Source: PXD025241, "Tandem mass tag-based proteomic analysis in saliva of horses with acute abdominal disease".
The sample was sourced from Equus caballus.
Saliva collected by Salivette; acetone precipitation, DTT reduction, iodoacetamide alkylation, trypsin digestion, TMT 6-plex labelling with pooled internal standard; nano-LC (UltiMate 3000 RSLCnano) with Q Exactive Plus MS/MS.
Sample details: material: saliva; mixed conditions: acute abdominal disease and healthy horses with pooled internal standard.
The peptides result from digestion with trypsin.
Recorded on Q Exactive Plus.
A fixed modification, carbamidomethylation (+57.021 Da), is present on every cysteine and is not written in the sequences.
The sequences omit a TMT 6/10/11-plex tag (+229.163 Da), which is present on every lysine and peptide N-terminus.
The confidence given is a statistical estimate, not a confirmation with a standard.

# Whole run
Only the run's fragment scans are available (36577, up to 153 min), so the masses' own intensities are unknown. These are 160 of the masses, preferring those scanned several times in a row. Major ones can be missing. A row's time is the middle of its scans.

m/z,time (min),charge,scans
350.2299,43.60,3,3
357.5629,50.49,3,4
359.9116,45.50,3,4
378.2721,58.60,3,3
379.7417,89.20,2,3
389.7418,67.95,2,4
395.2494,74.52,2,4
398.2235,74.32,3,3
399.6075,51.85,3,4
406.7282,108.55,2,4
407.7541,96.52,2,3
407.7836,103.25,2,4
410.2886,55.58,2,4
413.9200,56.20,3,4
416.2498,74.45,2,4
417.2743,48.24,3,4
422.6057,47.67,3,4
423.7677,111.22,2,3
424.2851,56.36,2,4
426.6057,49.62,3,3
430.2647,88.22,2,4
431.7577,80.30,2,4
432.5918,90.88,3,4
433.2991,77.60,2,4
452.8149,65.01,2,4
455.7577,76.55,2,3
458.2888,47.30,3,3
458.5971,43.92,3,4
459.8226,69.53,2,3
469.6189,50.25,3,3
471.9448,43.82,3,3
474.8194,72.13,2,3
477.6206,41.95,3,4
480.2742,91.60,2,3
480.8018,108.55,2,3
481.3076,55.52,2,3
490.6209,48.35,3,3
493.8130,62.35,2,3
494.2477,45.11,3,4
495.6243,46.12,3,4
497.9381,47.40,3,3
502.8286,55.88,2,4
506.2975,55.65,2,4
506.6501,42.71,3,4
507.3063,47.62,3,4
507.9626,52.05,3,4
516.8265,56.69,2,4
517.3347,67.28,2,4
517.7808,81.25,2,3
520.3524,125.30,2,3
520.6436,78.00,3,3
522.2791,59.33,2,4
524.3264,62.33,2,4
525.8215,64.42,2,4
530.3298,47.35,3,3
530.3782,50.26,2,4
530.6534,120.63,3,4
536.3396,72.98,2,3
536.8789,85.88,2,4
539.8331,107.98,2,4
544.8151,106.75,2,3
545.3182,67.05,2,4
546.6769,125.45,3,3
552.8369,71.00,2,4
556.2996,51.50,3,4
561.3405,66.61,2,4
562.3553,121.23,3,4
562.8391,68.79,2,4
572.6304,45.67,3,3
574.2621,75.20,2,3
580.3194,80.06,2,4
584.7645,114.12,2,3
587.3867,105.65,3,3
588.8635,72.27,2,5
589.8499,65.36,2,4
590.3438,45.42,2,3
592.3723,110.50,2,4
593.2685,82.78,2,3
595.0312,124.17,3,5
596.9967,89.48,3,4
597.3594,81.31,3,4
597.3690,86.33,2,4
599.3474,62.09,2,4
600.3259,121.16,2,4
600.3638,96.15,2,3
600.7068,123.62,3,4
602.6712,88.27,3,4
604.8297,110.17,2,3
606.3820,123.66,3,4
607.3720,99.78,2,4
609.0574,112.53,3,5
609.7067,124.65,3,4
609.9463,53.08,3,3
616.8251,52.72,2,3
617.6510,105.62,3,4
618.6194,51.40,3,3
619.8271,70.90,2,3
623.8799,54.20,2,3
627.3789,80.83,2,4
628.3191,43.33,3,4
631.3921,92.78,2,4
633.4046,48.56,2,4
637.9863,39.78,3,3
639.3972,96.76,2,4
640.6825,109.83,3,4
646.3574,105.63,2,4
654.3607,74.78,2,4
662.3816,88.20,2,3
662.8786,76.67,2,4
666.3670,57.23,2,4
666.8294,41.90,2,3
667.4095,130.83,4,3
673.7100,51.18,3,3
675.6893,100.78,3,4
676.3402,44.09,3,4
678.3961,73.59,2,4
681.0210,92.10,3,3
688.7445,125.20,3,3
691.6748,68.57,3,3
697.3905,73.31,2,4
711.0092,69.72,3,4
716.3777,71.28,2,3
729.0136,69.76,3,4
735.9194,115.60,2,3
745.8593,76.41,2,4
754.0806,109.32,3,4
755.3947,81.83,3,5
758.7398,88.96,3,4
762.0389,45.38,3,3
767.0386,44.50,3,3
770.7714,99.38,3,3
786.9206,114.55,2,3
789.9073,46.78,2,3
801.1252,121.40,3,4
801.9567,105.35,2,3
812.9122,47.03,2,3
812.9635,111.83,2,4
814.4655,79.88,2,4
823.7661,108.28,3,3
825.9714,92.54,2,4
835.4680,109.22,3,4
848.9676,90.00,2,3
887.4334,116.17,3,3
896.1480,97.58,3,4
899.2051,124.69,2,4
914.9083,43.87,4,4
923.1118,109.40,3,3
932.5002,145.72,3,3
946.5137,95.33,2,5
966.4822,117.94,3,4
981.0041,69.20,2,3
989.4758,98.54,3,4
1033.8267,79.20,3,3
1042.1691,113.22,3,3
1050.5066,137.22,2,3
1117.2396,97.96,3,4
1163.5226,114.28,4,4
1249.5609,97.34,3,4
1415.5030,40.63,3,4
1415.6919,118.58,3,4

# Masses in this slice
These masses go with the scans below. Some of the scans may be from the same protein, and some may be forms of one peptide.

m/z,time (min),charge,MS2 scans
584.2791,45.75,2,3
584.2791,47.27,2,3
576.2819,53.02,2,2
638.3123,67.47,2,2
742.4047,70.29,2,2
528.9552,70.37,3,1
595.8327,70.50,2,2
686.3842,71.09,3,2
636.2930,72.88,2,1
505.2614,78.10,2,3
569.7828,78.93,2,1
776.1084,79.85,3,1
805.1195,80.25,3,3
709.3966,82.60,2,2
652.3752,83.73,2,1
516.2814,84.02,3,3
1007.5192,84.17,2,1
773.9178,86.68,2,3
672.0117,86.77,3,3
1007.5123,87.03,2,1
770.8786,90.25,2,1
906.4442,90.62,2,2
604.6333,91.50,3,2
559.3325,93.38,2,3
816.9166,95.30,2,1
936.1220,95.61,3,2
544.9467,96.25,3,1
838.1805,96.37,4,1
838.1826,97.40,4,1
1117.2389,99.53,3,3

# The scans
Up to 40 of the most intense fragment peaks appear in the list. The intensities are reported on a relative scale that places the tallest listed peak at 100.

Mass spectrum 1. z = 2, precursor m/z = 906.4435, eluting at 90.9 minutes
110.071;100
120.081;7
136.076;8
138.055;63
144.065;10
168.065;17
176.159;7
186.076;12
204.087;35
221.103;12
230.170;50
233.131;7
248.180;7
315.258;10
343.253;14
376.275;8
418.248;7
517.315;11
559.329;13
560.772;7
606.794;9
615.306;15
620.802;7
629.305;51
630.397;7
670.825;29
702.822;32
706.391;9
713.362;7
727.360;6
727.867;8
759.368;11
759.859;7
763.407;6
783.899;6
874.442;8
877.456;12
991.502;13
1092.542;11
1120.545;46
Best match: ISEFGNNEHM[Oxidation]ILY
Match probability: 99%
From: a variant or close relative of Major allergen Equ c 1 (Q95182)
Labelled peaks: [(343.253, "b1"), (559.329, "b3"), (706.391, "b4"), (763.407, "b5"), (877.456, "b6"), (991.502, "b7"), (1120.545, "b8"), (629.305, "b9++"), (702.822, "b10++"), (759.368, "b11++"), (315.258, "a1"), (1092.542, "a8"), (874.442, "prec-CH4SO++"), (110.071, "H immonium"), (120.081, "F immonium"), (136.076, "Y immonium"), (230.170, "intact tag")]

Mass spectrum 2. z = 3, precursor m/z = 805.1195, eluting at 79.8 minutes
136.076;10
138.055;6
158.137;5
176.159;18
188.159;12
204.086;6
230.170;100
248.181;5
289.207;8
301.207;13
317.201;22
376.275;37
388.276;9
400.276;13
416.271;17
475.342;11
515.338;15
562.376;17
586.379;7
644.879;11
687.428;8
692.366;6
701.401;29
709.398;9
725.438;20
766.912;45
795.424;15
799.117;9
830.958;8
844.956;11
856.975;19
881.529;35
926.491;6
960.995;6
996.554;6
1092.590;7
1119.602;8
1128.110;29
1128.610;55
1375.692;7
Best match: SVVADKTEEDGVYSVK
Match probability: 99%
From: a variant or close relative of Major allergen Equ c 1 (Q95182)
Labelled peaks: [(376.275, "y1"), (475.342, "y2"), (562.376, "y3"), (725.438, "y4"), (881.529, "y6"), (996.554, "y7"), (856.975, "y11++"), (317.201, "b1"), (416.271, "b2"), (515.338, "b3"), (586.379, "b4"), (701.401, "b5"), (644.879, "b8++"), (709.398, "b9++"), (766.912, "b10++"), (795.424, "b11++"), (844.956, "b12++"), (926.491, "b13++"), (960.995, "b14-H2O++"), (289.207, "a1"), (388.276, "a2"), (799.117, "prec-H2O+++"), (136.076, "Y immonium"), (230.170, "intact tag")]

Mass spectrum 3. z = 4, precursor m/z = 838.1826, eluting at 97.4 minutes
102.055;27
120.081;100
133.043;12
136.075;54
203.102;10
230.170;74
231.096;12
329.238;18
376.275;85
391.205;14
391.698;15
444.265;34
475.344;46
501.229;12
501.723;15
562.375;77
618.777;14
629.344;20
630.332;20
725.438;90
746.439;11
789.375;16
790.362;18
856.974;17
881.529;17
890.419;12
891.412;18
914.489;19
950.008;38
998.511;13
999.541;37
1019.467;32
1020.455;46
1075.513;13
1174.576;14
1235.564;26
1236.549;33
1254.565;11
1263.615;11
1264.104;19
Compared with scan 2, this peptide measures about 936.36 Da heavier. Shared peaks include scan 2's y1, y2, y3, y4, y6 and y11++. Moved by the same mass, divided by the ion's charge: scan 2's b11++ to 1263.615 (b19++ here).
Best match: VNGECTEFSVVADKTEEDGVYSVK
Match probability: 99%
From: a variant or close relative of Major allergen Equ c 1 (Q95182)
Labelled peaks: [(376.275, "y1"), (475.344, "y2"), (562.375, "y3"), (725.438, "y4"), (881.529, "y6"), (856.974, "y11++"), (914.489, "y12++"), (950.008, "y13++"), (999.541, "y14++"), (329.238, "b1"), (629.344, "b4"), (789.375, "b5"), (890.419, "b6"), (1019.467, "b7"), (1263.615, "b19++"), (1235.564, "b9-H2O"), (1236.549, "b9-NH3"), (203.102, "int(TE-CO)"), (231.096, "int(TE)"), (102.055, "E immonium"), (120.081, "F immonium"), (133.043, "C(cam) immonium"), (136.075, "Y immonium"), (230.170, "intact tag")]

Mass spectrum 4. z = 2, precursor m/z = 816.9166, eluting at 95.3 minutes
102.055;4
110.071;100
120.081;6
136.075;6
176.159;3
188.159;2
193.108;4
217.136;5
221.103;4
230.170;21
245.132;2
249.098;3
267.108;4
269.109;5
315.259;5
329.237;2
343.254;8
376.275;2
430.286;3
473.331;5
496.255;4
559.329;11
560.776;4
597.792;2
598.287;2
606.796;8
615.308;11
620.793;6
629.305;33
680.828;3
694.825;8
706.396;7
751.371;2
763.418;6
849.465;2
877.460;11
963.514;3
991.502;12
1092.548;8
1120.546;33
Compared with scan 1, the neutral mass is about 179.05 Da lighter. Recurring here: scan 1's b1, b3, b4, b5, b6, b7, b8 and b9++.
Best match: ISEFGNNEHMIL
Match probability: 99%
From: a variant or close relative of Major allergen Equ c 1 (Q95182)
Labelled peaks: [(343.254, "b1"), (430.286, "b2"), (559.329, "b3"), (706.396, "b4"), (763.418, "b5"), (877.460, "b6"), (991.502, "b7"), (1120.546, "b8"), (629.305, "b9++"), (694.825, "b10++"), (751.371, "b11++"), (620.793, "b9-NH3++"), (315.259, "a1"), (849.465, "a6"), (963.514, "a7"), (1092.548, "a8"), (217.136, "int(MI-CO)"), (245.132, "int(MI)"), (249.098, "int(EH-H2O)"), (267.108, "int(EH)"), (269.109, "int(HM)"), (102.055, "E immonium"), (110.071, "H immonium"), (120.081, "F immonium"), (230.170, "intact tag")]

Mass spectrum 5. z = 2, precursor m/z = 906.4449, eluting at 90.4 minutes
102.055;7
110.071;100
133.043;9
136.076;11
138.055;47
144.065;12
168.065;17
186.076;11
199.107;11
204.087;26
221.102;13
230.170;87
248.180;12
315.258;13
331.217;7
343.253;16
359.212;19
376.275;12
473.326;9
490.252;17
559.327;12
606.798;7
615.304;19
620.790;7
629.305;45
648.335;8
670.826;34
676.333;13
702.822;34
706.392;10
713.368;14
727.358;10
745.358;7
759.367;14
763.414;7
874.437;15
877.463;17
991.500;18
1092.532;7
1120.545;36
The same precursor as scan 1. The peaks in common include scan 1's b4, b5, b6, b7, b8, b9++, b10++ and b11++.
Best match: ISEFGNNEHM[Oxidation]ILY
Match probability: 99%
From: a variant or close relative of Major allergen Equ c 1 (Q95182)
Labelled peaks: [(343.253, "b1"), (559.327, "b3"), (706.392, "b4"), (763.414, "b5"), (877.463, "b6"), (991.500, "b7"), (1120.545, "b8"), (629.305, "b9++"), (702.822, "b10++"), (759.367, "b11++"), (620.790, "b9-NH3++"), (315.258, "a1"), (102.055, "E immonium"), (110.071, "H immonium"), (136.076, "Y immonium"), (230.170, "intact tag")]

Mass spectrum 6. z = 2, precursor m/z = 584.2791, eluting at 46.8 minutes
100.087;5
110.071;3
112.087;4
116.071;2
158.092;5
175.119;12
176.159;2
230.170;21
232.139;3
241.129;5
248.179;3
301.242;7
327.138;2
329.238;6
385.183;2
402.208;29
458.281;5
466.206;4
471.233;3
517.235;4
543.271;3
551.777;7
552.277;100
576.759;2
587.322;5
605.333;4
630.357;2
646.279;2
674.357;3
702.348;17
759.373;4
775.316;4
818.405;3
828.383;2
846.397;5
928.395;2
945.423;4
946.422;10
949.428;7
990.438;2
Best match: VEEDGSM[Oxidation]R
Match probability: 99%
From: a variant or close relative of Major allergen Equ c 1 (Q95182)
Labelled peaks: [(175.119, "y1"), (466.206, "y4"), (329.238, "b1"), (458.281, "b2"), (587.322, "b3"), (702.348, "b4"), (759.373, "b5"), (846.397, "b6"), (158.092, "y1-NH3"), (402.208, "y4-CH4SO"), (517.235, "y5-CH4SO"), (646.279, "y6-CH4SO"), (775.316, "y7-CH4SO"), (301.242, "a1"), (674.357, "a4"), (818.405, "a6"), (552.277, "prec-CH4SO++"), (112.087, "R-NH3 immonium"), (230.170, "intact tag")]

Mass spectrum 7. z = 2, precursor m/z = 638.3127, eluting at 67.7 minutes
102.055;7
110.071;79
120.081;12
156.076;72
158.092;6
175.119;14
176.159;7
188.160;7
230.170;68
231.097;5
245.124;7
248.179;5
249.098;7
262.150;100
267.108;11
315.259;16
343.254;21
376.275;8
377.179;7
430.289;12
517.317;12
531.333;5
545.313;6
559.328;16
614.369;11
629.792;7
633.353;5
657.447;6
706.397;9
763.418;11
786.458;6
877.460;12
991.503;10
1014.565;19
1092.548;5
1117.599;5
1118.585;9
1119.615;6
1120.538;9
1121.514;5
Compared with scan 4, the neutral mass is about 357.21 Da lighter. The peaks in common include scan 4's b1, b2, b3, b4, b5, b6, b7 and b8.
Best match: ISEFGNNEH
Match probability: 99%
From: a variant or close relative of Major allergen Equ c 1 (Q95182)
Labelled peaks: [(156.076, "y1"), (343.254, "b1"), (430.289, "b2"), (559.328, "b3"), (706.397, "b4"), (763.418, "b5"), (877.460, "b6"), (991.503, "b7"), (1120.538, "b8"), (267.108, "y2-H2O"), (315.259, "a1"), (531.333, "a3"), (1092.548, "a8"), (629.792, "prec-NH3++"), (102.055, "E immonium"), (110.071, "H immonium"), (120.081, "F immonium"), (230.170, "intact tag")]

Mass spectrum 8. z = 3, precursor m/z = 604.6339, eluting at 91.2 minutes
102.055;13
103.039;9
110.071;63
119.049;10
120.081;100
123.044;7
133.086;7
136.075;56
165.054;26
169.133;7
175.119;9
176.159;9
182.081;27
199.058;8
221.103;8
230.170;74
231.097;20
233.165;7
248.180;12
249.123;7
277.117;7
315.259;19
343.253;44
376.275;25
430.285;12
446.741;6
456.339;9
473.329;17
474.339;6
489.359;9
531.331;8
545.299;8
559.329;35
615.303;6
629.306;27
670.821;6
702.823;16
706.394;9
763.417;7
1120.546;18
The same neutral mass as scan 5, at another charge. The peaks in common include scan 5's b1, b3, b4, b5, b8, b9++ and b10++.
Best match: ISEFGNNEHM[Oxidation]ILY
Match probability: 99%
From: a variant or close relative of Major allergen Equ c 1 (Q95182)
Labelled peaks: [(182.081, "y1"), (343.253, "b1"), (430.285, "b2"), (559.329, "b3"), (706.394, "b4"), (763.417, "b5"), (1120.546, "b8"), (629.306, "b9++"), (702.823, "b10++"), (315.259, "a1"), (531.331, "a3"), (249.123, "int(EF-CO)"), (277.117, "int(EF)"), (102.055, "E immonium"), (110.071, "H immonium"), (120.081, "F immonium"), (136.075, "Y immonium"), (230.170, "intact tag")]

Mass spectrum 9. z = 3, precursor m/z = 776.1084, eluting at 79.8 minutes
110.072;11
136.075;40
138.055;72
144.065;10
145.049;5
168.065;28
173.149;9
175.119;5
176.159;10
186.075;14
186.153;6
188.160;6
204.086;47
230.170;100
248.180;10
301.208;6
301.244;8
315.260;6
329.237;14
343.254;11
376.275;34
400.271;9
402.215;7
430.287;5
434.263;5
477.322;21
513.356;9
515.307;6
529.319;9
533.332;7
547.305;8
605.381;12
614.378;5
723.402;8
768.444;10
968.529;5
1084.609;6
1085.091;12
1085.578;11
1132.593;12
Relative to scan 2, this peptide measures about 87.03 Da lighter. Recurring here: that scan's y1. Shifted by that mass, divided by the ion's charge: that scan's b2 to 329.237 (b1 here), b5 to 614.378 (b4 here), b10++ to 723.402 (b9++ here).
Best match: VVADKTEEDGVYSVK
Match probability: 60%
From: a variant or close relative of Major allergen Equ c 1 (Q95182), if the peptide is right
Labelled peaks: [(376.275, "y1"), (329.237, "b1"), (614.378, "b4"), (723.402, "b9++"), (477.322, "b5-H2O++"), (301.244, "a1"), (136.075, "Y immonium"), (230.170, "intact tag")]

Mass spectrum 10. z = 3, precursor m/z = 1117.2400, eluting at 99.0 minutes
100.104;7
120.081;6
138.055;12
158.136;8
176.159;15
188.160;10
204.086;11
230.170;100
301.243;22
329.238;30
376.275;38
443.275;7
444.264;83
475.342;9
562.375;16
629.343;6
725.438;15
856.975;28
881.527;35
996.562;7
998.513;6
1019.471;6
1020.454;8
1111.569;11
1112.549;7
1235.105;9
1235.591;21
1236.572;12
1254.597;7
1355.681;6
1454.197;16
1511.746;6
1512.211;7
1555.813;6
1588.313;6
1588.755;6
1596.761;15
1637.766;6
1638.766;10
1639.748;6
The same neutral mass as scan 3, at another charge, but 2 min later. Shared peaks include scan 3's b4, b7, y1, y2, y3, y4, y6 and y11++.
Best match: VNGECTEFSVVADKTEEDGVYSVK
Match probability: 99%
From: a variant or close relative of Major allergen Equ c 1 (Q95182)
Labelled peaks: [(376.275, "y1"), (475.342, "y2"), (562.375, "y3"), (725.438, "y4"), (881.527, "y6"), (996.562, "y7"), (1355.681, "y10"), (856.975, "y11++"), (329.238, "b1"), (443.275, "b2"), (629.343, "b4"), (1019.471, "b7"), (1637.766, "b13"), (1235.105, "b18++"), (1254.597, "b19-H2O++"), (301.243, "a1"), (1111.569, "prec-NH3+++"), (120.081, "F immonium"), (230.170, "intact tag"), (1638.766, "b13 isotope")]

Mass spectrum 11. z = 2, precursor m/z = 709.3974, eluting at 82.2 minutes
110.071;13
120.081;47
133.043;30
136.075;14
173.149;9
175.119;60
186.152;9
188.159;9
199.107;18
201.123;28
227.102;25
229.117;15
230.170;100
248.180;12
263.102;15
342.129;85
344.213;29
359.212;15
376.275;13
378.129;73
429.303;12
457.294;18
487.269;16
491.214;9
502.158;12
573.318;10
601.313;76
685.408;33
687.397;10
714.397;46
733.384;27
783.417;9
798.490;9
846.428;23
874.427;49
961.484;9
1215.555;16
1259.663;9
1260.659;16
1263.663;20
Best match: NIIDLTQTDR
Match probability: 99%
From: a variant or close relative of Major allergen Equ c 1 (Q95182)
Labelled peaks: [(175.119, "y1"), (733.384, "y6"), (344.213, "b1"), (457.294, "b2"), (685.408, "b4"), (798.490, "b5"), (429.303, "a2"), (230.170, "intact tag")]

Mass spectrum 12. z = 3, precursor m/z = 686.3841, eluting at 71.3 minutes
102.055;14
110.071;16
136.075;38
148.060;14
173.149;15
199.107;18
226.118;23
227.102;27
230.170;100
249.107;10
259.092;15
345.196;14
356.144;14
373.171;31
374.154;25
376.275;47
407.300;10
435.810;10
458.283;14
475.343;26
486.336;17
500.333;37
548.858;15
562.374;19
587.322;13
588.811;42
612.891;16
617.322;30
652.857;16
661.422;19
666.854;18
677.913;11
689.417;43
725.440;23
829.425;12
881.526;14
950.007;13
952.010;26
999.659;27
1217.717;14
Compared with scan 2, this peptide measures about 356.21 Da lighter. Shared peaks include scan 2's y1, y2, y3, y4 and y6. Moved by the same mass, divided by the ion's charge: that scan's b5 to 345.196 (b1 here), b10++ to 588.811 (b6++ here), b11++ to 617.322 (b7++ here), b12++ to 666.854 (b8++ here).
Best match: DKTEEDGVYSVK
Match probability: 99%
From: a variant or close relative of Major allergen Equ c 1 (Q95182)
Labelled peaks: [(376.275, "y1"), (475.343, "y2"), (562.374, "y3"), (725.440, "y4"), (881.526, "y6"), (345.196, "b1"), (588.811, "b6++"), (617.322, "b7++"), (666.854, "b8++"), (102.055, "E immonium"), (136.075, "Y immonium"), (230.170, "intact tag")]

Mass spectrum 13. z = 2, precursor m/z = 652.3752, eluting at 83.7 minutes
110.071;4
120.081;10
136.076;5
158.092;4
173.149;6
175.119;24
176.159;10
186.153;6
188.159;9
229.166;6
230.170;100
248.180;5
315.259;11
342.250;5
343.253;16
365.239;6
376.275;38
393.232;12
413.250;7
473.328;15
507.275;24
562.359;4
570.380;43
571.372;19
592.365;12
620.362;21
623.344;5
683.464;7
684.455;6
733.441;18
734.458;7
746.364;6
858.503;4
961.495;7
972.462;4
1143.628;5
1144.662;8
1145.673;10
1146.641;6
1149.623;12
Relative to scan 11, the neutral mass is about 114.04 Da lighter. Recurring here: scan 11's y1. Shifted by that mass: scan 11's b2 to 343.253 (b1 here), b4 to 571.372 (b3 here), b5 to 684.455 (b4 here).
Best match: IIDLTQTDR
Match probability: 98%
From: a variant or close relative of Major allergen Equ c 1 (Q95182)
Labelled peaks: [(175.119, "y1"), (961.495, "y8"), (343.253, "b1"), (571.372, "b3"), (684.455, "b4"), (158.092, "y1-NH3"), (315.259, "a1"), (230.170, "intact tag")]

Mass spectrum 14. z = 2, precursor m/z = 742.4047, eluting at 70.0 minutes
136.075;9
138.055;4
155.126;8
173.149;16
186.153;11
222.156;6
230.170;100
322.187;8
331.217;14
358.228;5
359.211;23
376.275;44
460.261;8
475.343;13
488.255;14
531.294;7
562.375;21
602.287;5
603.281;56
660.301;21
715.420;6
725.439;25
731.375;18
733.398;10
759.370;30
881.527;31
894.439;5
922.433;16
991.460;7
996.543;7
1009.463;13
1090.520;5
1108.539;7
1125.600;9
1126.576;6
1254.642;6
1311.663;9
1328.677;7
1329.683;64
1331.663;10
Relative to scan 12, the neutral mass is about 573.34 Da lighter. The peaks in common include that scan's y1, y2, y3, y4 and y6.
Best match: EEDGVYSVK
Match probability: 99%
From: a variant or close relative of Major allergen Equ c 1 (Q95182)
Labelled peaks: [(376.275, "y1"), (475.343, "y2"), (562.375, "y3"), (725.439, "y4"), (881.527, "y6"), (1125.600, "y8"), (359.211, "b1"), (488.255, "b2"), (603.281, "b3"), (660.301, "b4"), (759.370, "b5"), (922.433, "b6"), (1009.463, "b7"), (1108.539, "b8"), (991.460, "b7-H2O"), (1090.520, "b8-H2O"), (331.217, "a1"), (460.261, "a2"), (731.375, "a5"), (894.439, "a6"), (733.398, "prec-H2O++"), (136.075, "Y immonium"), (230.170, "intact tag")]

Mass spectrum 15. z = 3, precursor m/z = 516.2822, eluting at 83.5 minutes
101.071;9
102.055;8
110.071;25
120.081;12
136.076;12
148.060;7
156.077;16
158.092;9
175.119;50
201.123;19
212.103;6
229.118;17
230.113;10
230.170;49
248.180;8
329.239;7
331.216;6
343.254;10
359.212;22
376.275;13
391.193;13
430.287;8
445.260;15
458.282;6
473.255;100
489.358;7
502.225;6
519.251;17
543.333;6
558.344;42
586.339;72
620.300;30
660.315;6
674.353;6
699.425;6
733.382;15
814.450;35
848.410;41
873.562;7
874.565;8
Relative to scan 11, this peptide measures about 129.04 Da heavier. Shared peaks include scan 11's y1 and y6. Moved by the same mass: that scan's b1 to 473.255 (b2 here), b2 to 586.339 (b3 here), b4 to 814.450 (b5 here).
Best match: ENIIDLTQTDR
Match probability: 99%
From: a variant or close relative of Major allergen Equ c 1 (Q95182)
Labelled peaks: [(175.119, "y1"), (391.193, "y3"), (519.251, "y4"), (620.300, "y5"), (733.382, "y6"), (848.410, "y7"), (359.212, "b1"), (473.255, "b2"), (586.339, "b3"), (699.425, "b4"), (814.450, "b5"), (158.092, "y1-NH3"), (502.225, "y4-NH3"), (331.216, "a1"), (445.260, "a2"), (558.344, "a3"), (201.123, "int(ID-CO)"), (212.103, "int(TQ-H2O)"), (229.118, "int(ID)"), (230.113, "int(TQ)"), (101.071, "Q immonium"), (102.055, "E immonium"), (230.170, "intact tag")]

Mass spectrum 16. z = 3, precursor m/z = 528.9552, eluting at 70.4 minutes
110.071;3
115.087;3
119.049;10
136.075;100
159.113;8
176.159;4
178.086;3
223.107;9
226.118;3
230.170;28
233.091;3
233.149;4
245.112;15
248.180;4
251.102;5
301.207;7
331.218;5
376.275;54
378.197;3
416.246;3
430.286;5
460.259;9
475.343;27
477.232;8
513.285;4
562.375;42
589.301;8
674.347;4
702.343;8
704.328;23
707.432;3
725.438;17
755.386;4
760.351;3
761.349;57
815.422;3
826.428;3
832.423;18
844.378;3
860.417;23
Against scan 14, the neutral mass is about 101.05 Da heavier. Recurring here: that scan's y1, y2, y3 and y4. Moved by the same mass: scan 14's b1 to 460.259 (b2 here), b2 to 589.301 (b3 here), b3 to 704.328 (b4 here), b4 to 761.349 (b5 here), b5 to 860.417 (b6 here).
Best match: TEEDGVYSVK
Match probability: 99%
From: a variant or close relative of Major allergen Equ c 1 (Q95182)
Labelled peaks: [(376.275, "y1"), (475.343, "y2"), (562.375, "y3"), (725.438, "y4"), (331.218, "b1"), (460.259, "b2"), (589.301, "b3"), (704.328, "b4"), (761.349, "b5"), (860.417, "b6"), (707.432, "y4-H2O"), (832.423, "a6"), (223.107, "int(YS-CO)"), (233.091, "int(YS-H2O)"), (251.102, "int(YS)"), (136.075, "Y immonium"), (230.170, "intact tag")]

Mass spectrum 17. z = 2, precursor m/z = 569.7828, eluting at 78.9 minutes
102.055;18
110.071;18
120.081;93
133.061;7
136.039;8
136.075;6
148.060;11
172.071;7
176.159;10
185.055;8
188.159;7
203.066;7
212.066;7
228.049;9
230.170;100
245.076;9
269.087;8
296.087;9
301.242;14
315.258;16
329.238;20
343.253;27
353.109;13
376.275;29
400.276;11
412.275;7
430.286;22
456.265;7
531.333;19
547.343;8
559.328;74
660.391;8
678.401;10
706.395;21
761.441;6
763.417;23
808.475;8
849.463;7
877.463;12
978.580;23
Against scan 7, the neutral mass is about 137.06 Da lighter. Shared peaks include that scan's b1, b2, b3, b4, b5 and b6.
Best match: ISEFGNNE
Match probability: 99%
From: a variant or close relative of Major allergen Equ c 1 (Q95182)
Labelled peaks: [(148.060, "y1"), (343.253, "b1"), (430.286, "b2"), (559.328, "b3"), (706.395, "b4"), (763.417, "b5"), (877.463, "b6"), (245.076, "y2-NH3"), (412.275, "b2-H2O"), (315.258, "a1"), (531.333, "a3"), (678.401, "a4"), (849.463, "a6"), (172.071, "int(GN)"), (102.055, "E immonium"), (120.081, "F immonium"), (230.170, "intact tag")]

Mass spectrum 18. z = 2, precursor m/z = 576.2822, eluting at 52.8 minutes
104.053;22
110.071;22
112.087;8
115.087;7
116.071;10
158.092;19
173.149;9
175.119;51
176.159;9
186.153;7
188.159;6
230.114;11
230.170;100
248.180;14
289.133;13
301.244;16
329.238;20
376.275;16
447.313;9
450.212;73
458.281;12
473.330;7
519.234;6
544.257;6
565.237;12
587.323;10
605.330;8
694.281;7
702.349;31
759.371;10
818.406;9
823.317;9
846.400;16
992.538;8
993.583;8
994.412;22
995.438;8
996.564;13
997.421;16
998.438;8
Compared with scan 6, this peptide measures about 15.99 Da lighter. Shared peaks include scan 6's b1, b2, b3, b4, b5, b6 and y1. Shifted by that mass: scan 6's y4 to 450.212.
Best match: VEEDGSMR
Match probability: 99%
From: a variant or close relative of Major allergen Equ c 1 (Q95182)
Labelled peaks: [(175.119, "y1"), (450.212, "y4"), (565.237, "y5"), (694.281, "y6"), (823.317, "y7"), (329.238, "b1"), (458.281, "b2"), (587.323, "b3"), (702.349, "b4"), (759.371, "b5"), (846.400, "b6"), (158.092, "y1-NH3"), (289.133, "y2-NH3"), (301.244, "a1"), (818.406, "a6"), (104.053, "M immonium"), (112.087, "R-NH3 immonium"), (230.170, "intact tag")]

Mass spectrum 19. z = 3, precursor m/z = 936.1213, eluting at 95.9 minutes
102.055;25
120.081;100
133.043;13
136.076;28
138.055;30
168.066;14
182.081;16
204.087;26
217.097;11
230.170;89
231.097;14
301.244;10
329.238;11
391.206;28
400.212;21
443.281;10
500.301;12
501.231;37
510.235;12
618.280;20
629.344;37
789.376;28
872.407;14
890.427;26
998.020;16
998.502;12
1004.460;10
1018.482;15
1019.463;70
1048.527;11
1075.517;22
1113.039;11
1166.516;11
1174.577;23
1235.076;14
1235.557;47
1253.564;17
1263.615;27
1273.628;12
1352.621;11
Compared with scan 10, this peptide measures about 543.36 Da lighter. The peaks in common include that scan's b1, b2, b4 and b7. Moved by the same mass: that scan's y4 to 182.081 (y1 here).
Best match: VNGECTEFSVVADKTEEDGVY
Match probability: 99%
From: a variant or close relative of Major allergen Equ c 1 (Q95182)
Labelled peaks: [(182.081, "y1"), (329.238, "b1"), (443.281, "b2"), (500.301, "b3"), (629.344, "b4"), (789.376, "b5"), (890.427, "b6"), (1019.463, "b7"), (1166.516, "b8"), (1253.564, "b9"), (1352.621, "b10"), (998.020, "b14++"), (1048.527, "b15++"), (1235.076, "b18++"), (1263.615, "b19++"), (872.407, "b6-H2O"), (1235.557, "b9-H2O"), (301.244, "a1"), (231.097, "int(TE)"), (102.055, "E immonium"), (120.081, "F immonium"), (133.043, "C(cam) immonium"), (136.076, "Y immonium"), (230.170, "intact tag")]

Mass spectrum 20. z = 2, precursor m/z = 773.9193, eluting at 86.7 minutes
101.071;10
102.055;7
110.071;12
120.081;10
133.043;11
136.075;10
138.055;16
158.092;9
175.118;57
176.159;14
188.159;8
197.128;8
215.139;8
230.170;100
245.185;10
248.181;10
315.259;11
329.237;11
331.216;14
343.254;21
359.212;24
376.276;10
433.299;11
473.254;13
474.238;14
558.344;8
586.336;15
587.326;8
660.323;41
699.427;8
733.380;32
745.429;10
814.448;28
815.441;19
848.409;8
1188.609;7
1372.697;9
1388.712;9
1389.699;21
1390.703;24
The same neutral mass as scan 15, in a different charge state, but 3 min later. Recurring here: scan 15's b1, b2, b3, b4, b5, y1, y6 and y7.
Best match: ENIIDLTQTDR
Match probability: 99%
From: a variant or close relative of Major allergen Equ c 1 (Q95182)
Labelled peaks: [(175.118, "y1"), (733.380, "y6"), (848.409, "y7"), (1188.609, "y10"), (359.212, "b1"), (473.254, "b2"), (586.336, "b3"), (699.427, "b4"), (814.448, "b5"), (1372.697, "b10"), (158.092, "y1-NH3"), (331.216, "a1"), (558.344, "a3"), (101.071, "Q immonium"), (102.055, "E immonium"), (230.170, "intact tag")]

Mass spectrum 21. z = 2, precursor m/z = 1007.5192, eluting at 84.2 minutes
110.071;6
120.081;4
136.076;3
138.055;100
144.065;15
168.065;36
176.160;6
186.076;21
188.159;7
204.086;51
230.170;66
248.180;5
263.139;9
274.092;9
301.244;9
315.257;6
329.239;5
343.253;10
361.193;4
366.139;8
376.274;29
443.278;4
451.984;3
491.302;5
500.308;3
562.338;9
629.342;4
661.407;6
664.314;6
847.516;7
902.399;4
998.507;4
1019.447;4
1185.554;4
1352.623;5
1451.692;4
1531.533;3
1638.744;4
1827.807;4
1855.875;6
Best match: VNGECTEFSVVADK at M+1
Match probability: 99%
From: a variant or close relative of Major allergen Equ c 1 (Q95182)
Labelled peaks: [(376.274, "y1"), (491.302, "y2"), (562.338, "y3"), (661.407, "y4"), (847.516, "y6"), (329.239, "b1"), (443.278, "b2"), (500.308, "b3"), (629.342, "b4"), (1019.447, "b7"), (1352.623, "b10"), (1451.692, "b11"), (301.244, "a1"), (998.507, "prec-NH3++"), (120.081, "F immonium"), (230.170, "intact tag")]

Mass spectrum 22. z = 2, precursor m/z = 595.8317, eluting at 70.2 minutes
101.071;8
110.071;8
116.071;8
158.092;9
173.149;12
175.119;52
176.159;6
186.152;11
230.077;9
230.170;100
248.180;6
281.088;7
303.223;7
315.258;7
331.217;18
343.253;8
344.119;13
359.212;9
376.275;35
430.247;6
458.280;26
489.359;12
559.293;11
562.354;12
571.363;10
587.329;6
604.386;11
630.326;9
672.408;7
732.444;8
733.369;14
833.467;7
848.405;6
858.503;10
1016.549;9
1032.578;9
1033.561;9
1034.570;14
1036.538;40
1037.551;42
Relative to scan 13, the neutral mass is about 113.09 Da lighter. Shared peaks include scan 13's b1 and y1. Shifted by that mass: scan 13's b3 to 458.280 (b2 here), b4 to 571.363 (b3 here), y8 to 848.405 (y7 here).
Best match: IDLTQTDR
Match probability: 99%
From: a variant or close relative of Major allergen Equ c 1 (Q95182)
Labelled peaks: [(175.119, "y1"), (733.369, "y6"), (848.405, "y7"), (343.253, "b1"), (458.280, "b2"), (571.363, "b3"), (672.408, "b4"), (1016.549, "b7"), (158.092, "y1-NH3"), (315.258, "a1"), (101.071, "Q immonium"), (230.170, "intact tag")]

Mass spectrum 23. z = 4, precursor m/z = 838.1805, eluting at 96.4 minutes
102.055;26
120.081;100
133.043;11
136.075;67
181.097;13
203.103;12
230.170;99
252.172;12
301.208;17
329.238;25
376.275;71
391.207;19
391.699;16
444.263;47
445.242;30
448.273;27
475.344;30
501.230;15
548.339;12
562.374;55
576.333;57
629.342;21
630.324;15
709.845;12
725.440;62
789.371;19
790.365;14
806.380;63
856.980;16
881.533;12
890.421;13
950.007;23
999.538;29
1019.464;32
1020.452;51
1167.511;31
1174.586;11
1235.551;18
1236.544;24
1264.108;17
Same neutral mass as scan 10, in a different charge state, but 3 min earlier. The peaks in common include scan 10's b4, b7, y1, y2, y3, y4, y6 and y11++.
Best match: VNGECTEFSVVADKTEEDGVYSVK
Match probability: 99%
From: a variant or close relative of Major allergen Equ c 1 (Q95182)
Labelled peaks: [(376.275, "y1"), (475.344, "y2"), (562.374, "y3"), (725.440, "y4"), (881.533, "y6"), (856.980, "y11++"), (950.007, "y13++"), (999.538, "y14++"), (329.238, "b1"), (629.342, "b4"), (789.371, "b5"), (890.421, "b6"), (1019.464, "b7"), (1235.551, "b9-H2O"), (1236.544, "b9-NH3"), (102.055, "E immonium"), (120.081, "F immonium"), (133.043, "C(cam) immonium"), (136.075, "Y immonium"), (230.170, "intact tag")]

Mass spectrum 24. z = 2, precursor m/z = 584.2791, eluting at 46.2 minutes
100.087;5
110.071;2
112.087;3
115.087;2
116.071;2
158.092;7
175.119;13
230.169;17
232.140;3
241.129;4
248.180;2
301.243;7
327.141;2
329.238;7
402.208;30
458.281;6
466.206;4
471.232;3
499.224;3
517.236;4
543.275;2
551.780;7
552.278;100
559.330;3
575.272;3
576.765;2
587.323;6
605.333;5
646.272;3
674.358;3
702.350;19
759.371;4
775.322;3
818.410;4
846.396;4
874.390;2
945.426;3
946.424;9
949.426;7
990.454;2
Same precursor as scan 6. The peaks in common include scan 6's b1, b2, b3, b4, b5, b6, y1 and y4.
Best match: VEEDGSM[Oxidation]R
Match probability: 99%
From: a variant or close relative of Major allergen Equ c 1 (Q95182)
Labelled peaks: [(175.119, "y1"), (466.206, "y4"), (329.238, "b1"), (458.281, "b2"), (587.323, "b3"), (702.350, "b4"), (759.371, "b5"), (846.396, "b6"), (158.092, "y1-NH3"), (402.208, "y4-CH4SO"), (517.236, "y5-CH4SO"), (775.322, "y7-CH4SO"), (301.243, "a1"), (559.330, "a3"), (674.358, "a4"), (818.410, "a6"), (552.278, "prec-CH4SO++"), (575.272, "prec-H2O++"), (112.087, "R-NH3 immonium"), (230.169, "intact tag")]

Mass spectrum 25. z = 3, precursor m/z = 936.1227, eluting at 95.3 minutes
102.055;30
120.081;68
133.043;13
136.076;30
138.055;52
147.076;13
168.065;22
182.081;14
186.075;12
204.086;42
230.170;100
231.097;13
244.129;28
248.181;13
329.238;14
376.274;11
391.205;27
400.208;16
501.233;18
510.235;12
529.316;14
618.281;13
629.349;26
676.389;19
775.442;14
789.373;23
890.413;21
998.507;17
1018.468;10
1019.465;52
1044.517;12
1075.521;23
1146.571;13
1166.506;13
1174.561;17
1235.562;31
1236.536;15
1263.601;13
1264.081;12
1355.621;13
Same precursor as scan 19. Shared peaks include that scan's b1, b4, b5, b6, b7, b19++ and y1.
Best match: VNGECTEFSVVADKTEEDGVY
Match probability: 90%
From: a variant or close relative of Major allergen Equ c 1 (Q95182)
Labelled peaks: [(182.081, "y1"), (329.238, "b1"), (629.349, "b4"), (789.373, "b5"), (890.413, "b6"), (1019.465, "b7"), (1263.601, "b19++"), (1235.562, "b9-H2O"), (1236.536, "b9-NH3"), (102.055, "E immonium"), (120.081, "F immonium"), (133.043, "C(cam) immonium"), (136.076, "Y immonium"), (230.170, "intact tag")]

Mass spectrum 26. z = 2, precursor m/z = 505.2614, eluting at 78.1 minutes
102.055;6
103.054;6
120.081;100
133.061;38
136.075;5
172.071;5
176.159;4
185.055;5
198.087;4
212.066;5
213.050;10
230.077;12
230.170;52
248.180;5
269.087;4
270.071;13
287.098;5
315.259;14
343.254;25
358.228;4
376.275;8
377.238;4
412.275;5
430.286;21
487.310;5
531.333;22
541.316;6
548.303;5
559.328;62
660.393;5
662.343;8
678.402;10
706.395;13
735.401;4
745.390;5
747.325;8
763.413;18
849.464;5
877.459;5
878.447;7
Relative to scan 17, this peptide measures about 129.04 Da lighter. Shared peaks include scan 17's b1, b2, b3, b4, b5 and b6.
Best match: ISEFGNN
Match probability: 99%
From: a variant or close relative of Major allergen Equ c 1 (Q95182)
Labelled peaks: [(133.061, "y1"), (343.254, "b1"), (430.286, "b2"), (559.328, "b3"), (706.395, "b4"), (763.413, "b5"), (877.459, "b6"), (230.077, "y2-NH3"), (287.098, "y3-NH3"), (412.275, "b2-H2O"), (541.316, "b3-H2O"), (315.259, "a1"), (531.333, "a3"), (678.402, "a4"), (849.464, "a6"), (172.071, "int(GN)"), (102.055, "E immonium"), (120.081, "F immonium"), (230.170, "intact tag")]

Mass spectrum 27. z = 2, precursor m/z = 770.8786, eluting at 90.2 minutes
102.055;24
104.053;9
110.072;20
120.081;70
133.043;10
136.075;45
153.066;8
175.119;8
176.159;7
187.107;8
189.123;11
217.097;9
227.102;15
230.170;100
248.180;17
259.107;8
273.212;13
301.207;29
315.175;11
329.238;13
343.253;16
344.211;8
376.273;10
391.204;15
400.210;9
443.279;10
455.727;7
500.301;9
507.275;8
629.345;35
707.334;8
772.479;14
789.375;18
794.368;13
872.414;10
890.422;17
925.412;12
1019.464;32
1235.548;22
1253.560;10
Against scan 19, this peptide measures about 1265.60 Da lighter. Recurring here: that scan's b1, b2, b3, b4, b5, b6, b7 and b9.
Best match: VNGECTEFSVVA
Match probability: 99%
From: a variant or close relative of Major allergen Equ c 1 (Q95182)
Labelled peaks: [(189.123, "y2"), (329.238, "b1"), (443.279, "b2"), (500.301, "b3"), (629.345, "b4"), (789.375, "b5"), (890.422, "b6"), (1019.464, "b7"), (1253.560, "b9"), (872.414, "b6-H2O"), (1235.548, "b9-H2O"), (102.055, "E immonium"), (120.081, "F immonium"), (133.043, "C(cam) immonium"), (230.170, "intact tag")]

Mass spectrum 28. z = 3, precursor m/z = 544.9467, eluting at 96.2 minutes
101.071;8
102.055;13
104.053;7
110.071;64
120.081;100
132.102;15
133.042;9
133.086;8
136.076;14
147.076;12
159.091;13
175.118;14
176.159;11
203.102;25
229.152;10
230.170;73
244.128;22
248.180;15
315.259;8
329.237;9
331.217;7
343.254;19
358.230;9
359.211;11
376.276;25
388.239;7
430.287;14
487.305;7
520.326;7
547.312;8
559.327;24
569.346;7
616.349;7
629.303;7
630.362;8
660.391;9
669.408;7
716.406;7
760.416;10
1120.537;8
The same neutral mass as scan 4, in a different charge state. Recurring here: that scan's b1, b2, b3, b8 and b9++.
Best match: ISEFGNNEHMIL
Match probability: 99%
From: a variant or close relative of Major allergen Equ c 1 (Q95182)
Labelled peaks: [(132.102, "y1"), (343.254, "b1"), (430.287, "b2"), (559.327, "b3"), (1120.537, "b8"), (629.303, "b9++"), (315.259, "a1"), (102.055, "E immonium"), (104.053, "M immonium"), (110.071, "H immonium"), (120.081, "F immonium"), (230.170, "intact tag")]

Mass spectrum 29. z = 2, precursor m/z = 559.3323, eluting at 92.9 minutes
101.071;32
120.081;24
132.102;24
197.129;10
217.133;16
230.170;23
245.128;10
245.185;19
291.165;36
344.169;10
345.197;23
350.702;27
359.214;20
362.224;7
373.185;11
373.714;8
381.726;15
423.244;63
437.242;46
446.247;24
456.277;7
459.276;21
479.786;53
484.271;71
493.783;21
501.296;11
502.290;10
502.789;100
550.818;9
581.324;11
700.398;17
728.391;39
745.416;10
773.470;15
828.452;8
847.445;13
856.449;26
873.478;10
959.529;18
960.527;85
Best match: DRPFQLL
Match probability: 98%
From: a variant or close relative of Major allergen Equ c 1 (Q95182)
Labelled peaks: [(132.102, "y1"), (245.185, "y2"), (773.470, "y6"), (345.197, "b1"), (501.296, "b2"), (745.416, "b4"), (873.478, "b5"), (437.242, "b5++"), (493.783, "b6++"), (484.271, "b2-NH3"), (581.324, "b3-NH3"), (728.391, "b4-NH3"), (856.449, "b5-NH3"), (550.818, "prec-NH3++"), (373.185, "int(PFQ)"), (101.071, "Q immonium"), (120.081, "F immonium"), (230.170, "intact tag")]

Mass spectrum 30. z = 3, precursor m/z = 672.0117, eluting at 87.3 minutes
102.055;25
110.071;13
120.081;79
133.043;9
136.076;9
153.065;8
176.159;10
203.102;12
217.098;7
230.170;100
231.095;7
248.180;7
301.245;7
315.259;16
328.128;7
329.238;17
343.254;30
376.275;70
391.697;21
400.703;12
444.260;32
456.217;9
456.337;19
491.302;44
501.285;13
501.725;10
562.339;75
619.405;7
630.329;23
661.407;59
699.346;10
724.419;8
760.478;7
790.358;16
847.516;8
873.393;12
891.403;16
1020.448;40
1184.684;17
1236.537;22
Best match: VN[Deamidated]GECTEFSVVADK
Match probability: 99%
From: a variant or close relative of Major allergen Equ c 1 (Q95182)
Labelled peaks: [(376.275, "y1"), (491.302, "y2"), (562.339, "y3"), (661.407, "y4"), (760.478, "y5"), (329.238, "b1"), (444.260, "b2"), (501.285, "b3"), (630.329, "b4"), (790.358, "b5"), (891.403, "b6"), (1020.448, "b7"), (873.393, "b6-H2O"), (1236.537, "b9-H2O"), (301.245, "a1"), (203.102, "int(TE-CO)"), (231.095, "int(TE)"), (102.055, "E immonium"), (120.081, "F immonium"), (133.043, "C(cam) immonium"), (230.170, "intact tag")]

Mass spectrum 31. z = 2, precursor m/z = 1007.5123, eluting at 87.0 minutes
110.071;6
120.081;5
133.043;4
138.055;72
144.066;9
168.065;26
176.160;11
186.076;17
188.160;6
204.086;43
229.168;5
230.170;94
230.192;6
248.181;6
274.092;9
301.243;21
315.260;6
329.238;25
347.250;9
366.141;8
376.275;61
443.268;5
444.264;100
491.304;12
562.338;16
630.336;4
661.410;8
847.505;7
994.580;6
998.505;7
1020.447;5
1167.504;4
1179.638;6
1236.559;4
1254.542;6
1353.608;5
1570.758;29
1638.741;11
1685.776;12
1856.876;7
The same neutral mass as scan 30, at another charge and at about the same time. Shared peaks include scan 30's b1, b2, b4, b7, y1, y2, y3 and y4.
Best match: VN[Deamidated]GECTEFSVVADK
Match probability: 99%
From: a variant or close relative of Major allergen Equ c 1 (Q95182)
Labelled peaks: [(376.275, "y1"), (491.304, "y2"), (562.338, "y3"), (661.410, "y4"), (847.505, "y6"), (994.580, "y7"), (1570.758, "y12"), (1685.776, "y13"), (329.238, "b1"), (444.264, "b2"), (630.336, "b4"), (1020.447, "b7"), (1167.504, "b8"), (1254.542, "b9"), (1353.608, "b10"), (1638.741, "b13"), (1236.559, "b9-H2O"), (301.243, "a1"), (998.505, "prec-H2O++"), (120.081, "F immonium"), (133.043, "C(cam) immonium"), (230.170, "intact tag")]

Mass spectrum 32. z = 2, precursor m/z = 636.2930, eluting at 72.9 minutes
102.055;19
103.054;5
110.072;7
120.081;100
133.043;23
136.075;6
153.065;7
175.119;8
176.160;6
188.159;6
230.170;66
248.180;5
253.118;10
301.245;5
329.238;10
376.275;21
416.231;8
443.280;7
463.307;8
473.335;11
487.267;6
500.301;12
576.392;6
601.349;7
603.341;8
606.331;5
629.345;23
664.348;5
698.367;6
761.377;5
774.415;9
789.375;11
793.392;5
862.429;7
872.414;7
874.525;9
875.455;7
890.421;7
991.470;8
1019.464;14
Compared with scan 27, this peptide measures about 269.17 Da lighter. The peaks in common include that scan's b1, b2, b3, b4, b5, b6 and b7.
Best match: VNGECTEFS
Match probability: 99%
From: a variant or close relative of Major allergen Equ c 1 (Q95182)
Labelled peaks: [(253.118, "y2"), (329.238, "b1"), (443.280, "b2"), (500.301, "b3"), (629.345, "b4"), (789.375, "b5"), (890.421, "b6"), (1019.464, "b7"), (872.414, "b6-H2O"), (301.245, "a1"), (601.349, "a4"), (761.377, "a5"), (862.429, "a6"), (991.470, "a7"), (102.055, "E immonium"), (120.081, "F immonium"), (133.043, "C(cam) immonium"), (230.170, "intact tag")]

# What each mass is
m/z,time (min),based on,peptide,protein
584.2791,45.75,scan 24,VEEDGSM[Oxidation]R,a variant or close relative of Major allergen Equ c 1 (Q95182)
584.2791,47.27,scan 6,VEEDGSM[Oxidation]R,a variant or close relative of Major allergen Equ c 1 (Q95182)
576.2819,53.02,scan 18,VEEDGSMR,a variant or close relative of Major allergen Equ c 1 (Q95182)
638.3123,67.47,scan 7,ISEFGNNEH,a variant or close relative of Major allergen Equ c 1 (Q95182)
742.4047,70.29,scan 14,EEDGVYSVK,a variant or close relative of Major allergen Equ c 1 (Q95182)
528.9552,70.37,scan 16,TEEDGVYSVK,a variant or close relative of Major allergen Equ c 1 (Q95182)
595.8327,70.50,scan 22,IDLTQTDR,a variant or close relative of Major allergen Equ c 1 (Q95182)
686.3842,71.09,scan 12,DKTEEDGVYSVK,a variant or close relative of Major allergen Equ c 1 (Q95182)
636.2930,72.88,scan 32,VNGECTEFS,a variant or close relative of Major allergen Equ c 1 (Q95182)
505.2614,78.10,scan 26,ISEFGNN,a variant or close relative of Major allergen Equ c 1 (Q95182)
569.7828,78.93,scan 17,ISEFGNNE,a variant or close relative of Major allergen Equ c 1 (Q95182)
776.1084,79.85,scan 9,VVADKTEEDGVYSVK (uncertain),"a variant or close relative of Major allergen Equ c 1 (Q95182), if the peptide is right"
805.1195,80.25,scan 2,SVVADKTEEDGVYSVK,a variant or close relative of Major allergen Equ c 1 (Q95182)
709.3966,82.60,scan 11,NIIDLTQTDR,a variant or close relative of Major allergen Equ c 1 (Q95182)
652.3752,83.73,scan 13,IIDLTQTDR,a variant or close relative of Major allergen Equ c 1 (Q95182)
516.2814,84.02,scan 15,ENIIDLTQTDR,a variant or close relative of Major allergen Equ c 1 (Q95182)
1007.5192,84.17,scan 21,VNGECTEFSVVADK at M+1,a variant or close relative of Major allergen Equ c 1 (Q95182)
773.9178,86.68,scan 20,ENIIDLTQTDR,a variant or close relative of Major allergen Equ c 1 (Q95182)
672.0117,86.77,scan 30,VN[Deamidated]GECTEFSVVADK,a variant or close relative of Major allergen Equ c 1 (Q95182)
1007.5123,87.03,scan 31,VN[Deamidated]GECTEFSVVADK,a variant or close relative of Major allergen Equ c 1 (Q95182)
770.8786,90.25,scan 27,VNGECTEFSVVA,a variant or close relative of Major allergen Equ c 1 (Q95182)
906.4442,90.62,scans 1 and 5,ISEFGNNEHM[Oxidation]ILY,a variant or close relative of Major allergen Equ c 1 (Q95182)
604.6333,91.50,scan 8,ISEFGNNEHM[Oxidation]ILY,a variant or close relative of Major allergen Equ c 1 (Q95182)
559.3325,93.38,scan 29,DRPFQLL,a variant or close relative of Major allergen Equ c 1 (Q95182)
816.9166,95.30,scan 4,ISEFGNNEHMIL,a variant or close relative of Major allergen Equ c 1 (Q95182)
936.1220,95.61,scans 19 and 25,VNGECTEFSVVADKTEEDGVY,a variant or close relative of Major allergen Equ c 1 (Q95182)
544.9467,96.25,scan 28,ISEFGNNEHMIL,a variant or close relative of Major allergen Equ c 1 (Q95182)
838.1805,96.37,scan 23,VNGECTEFSVVADKTEEDGVYSVK,a variant or close relative of Major allergen Equ c 1 (Q95182)
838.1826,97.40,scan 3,VNGECTEFSVVADKTEEDGVYSVK,a variant or close relative of Major allergen Equ c 1 (Q95182)
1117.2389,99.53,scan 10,VNGECTEFSVVADKTEEDGVYSVK,a variant or close relative of Major allergen Equ c 1 (Q95182)

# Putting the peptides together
- Scans 1, 2, 3, 4, 5, 6, 7, 8, 10, 11, 12, 13, 14, 15, 16, 17, 18, 19, 20, 21, 22, 23, 24, 25, 26, 27, 28, 29, 30, 31 and 32: 20 peptides of Major allergen Equ c 1 (Q95182) or of its close relatives. Scan 9 may belong here too.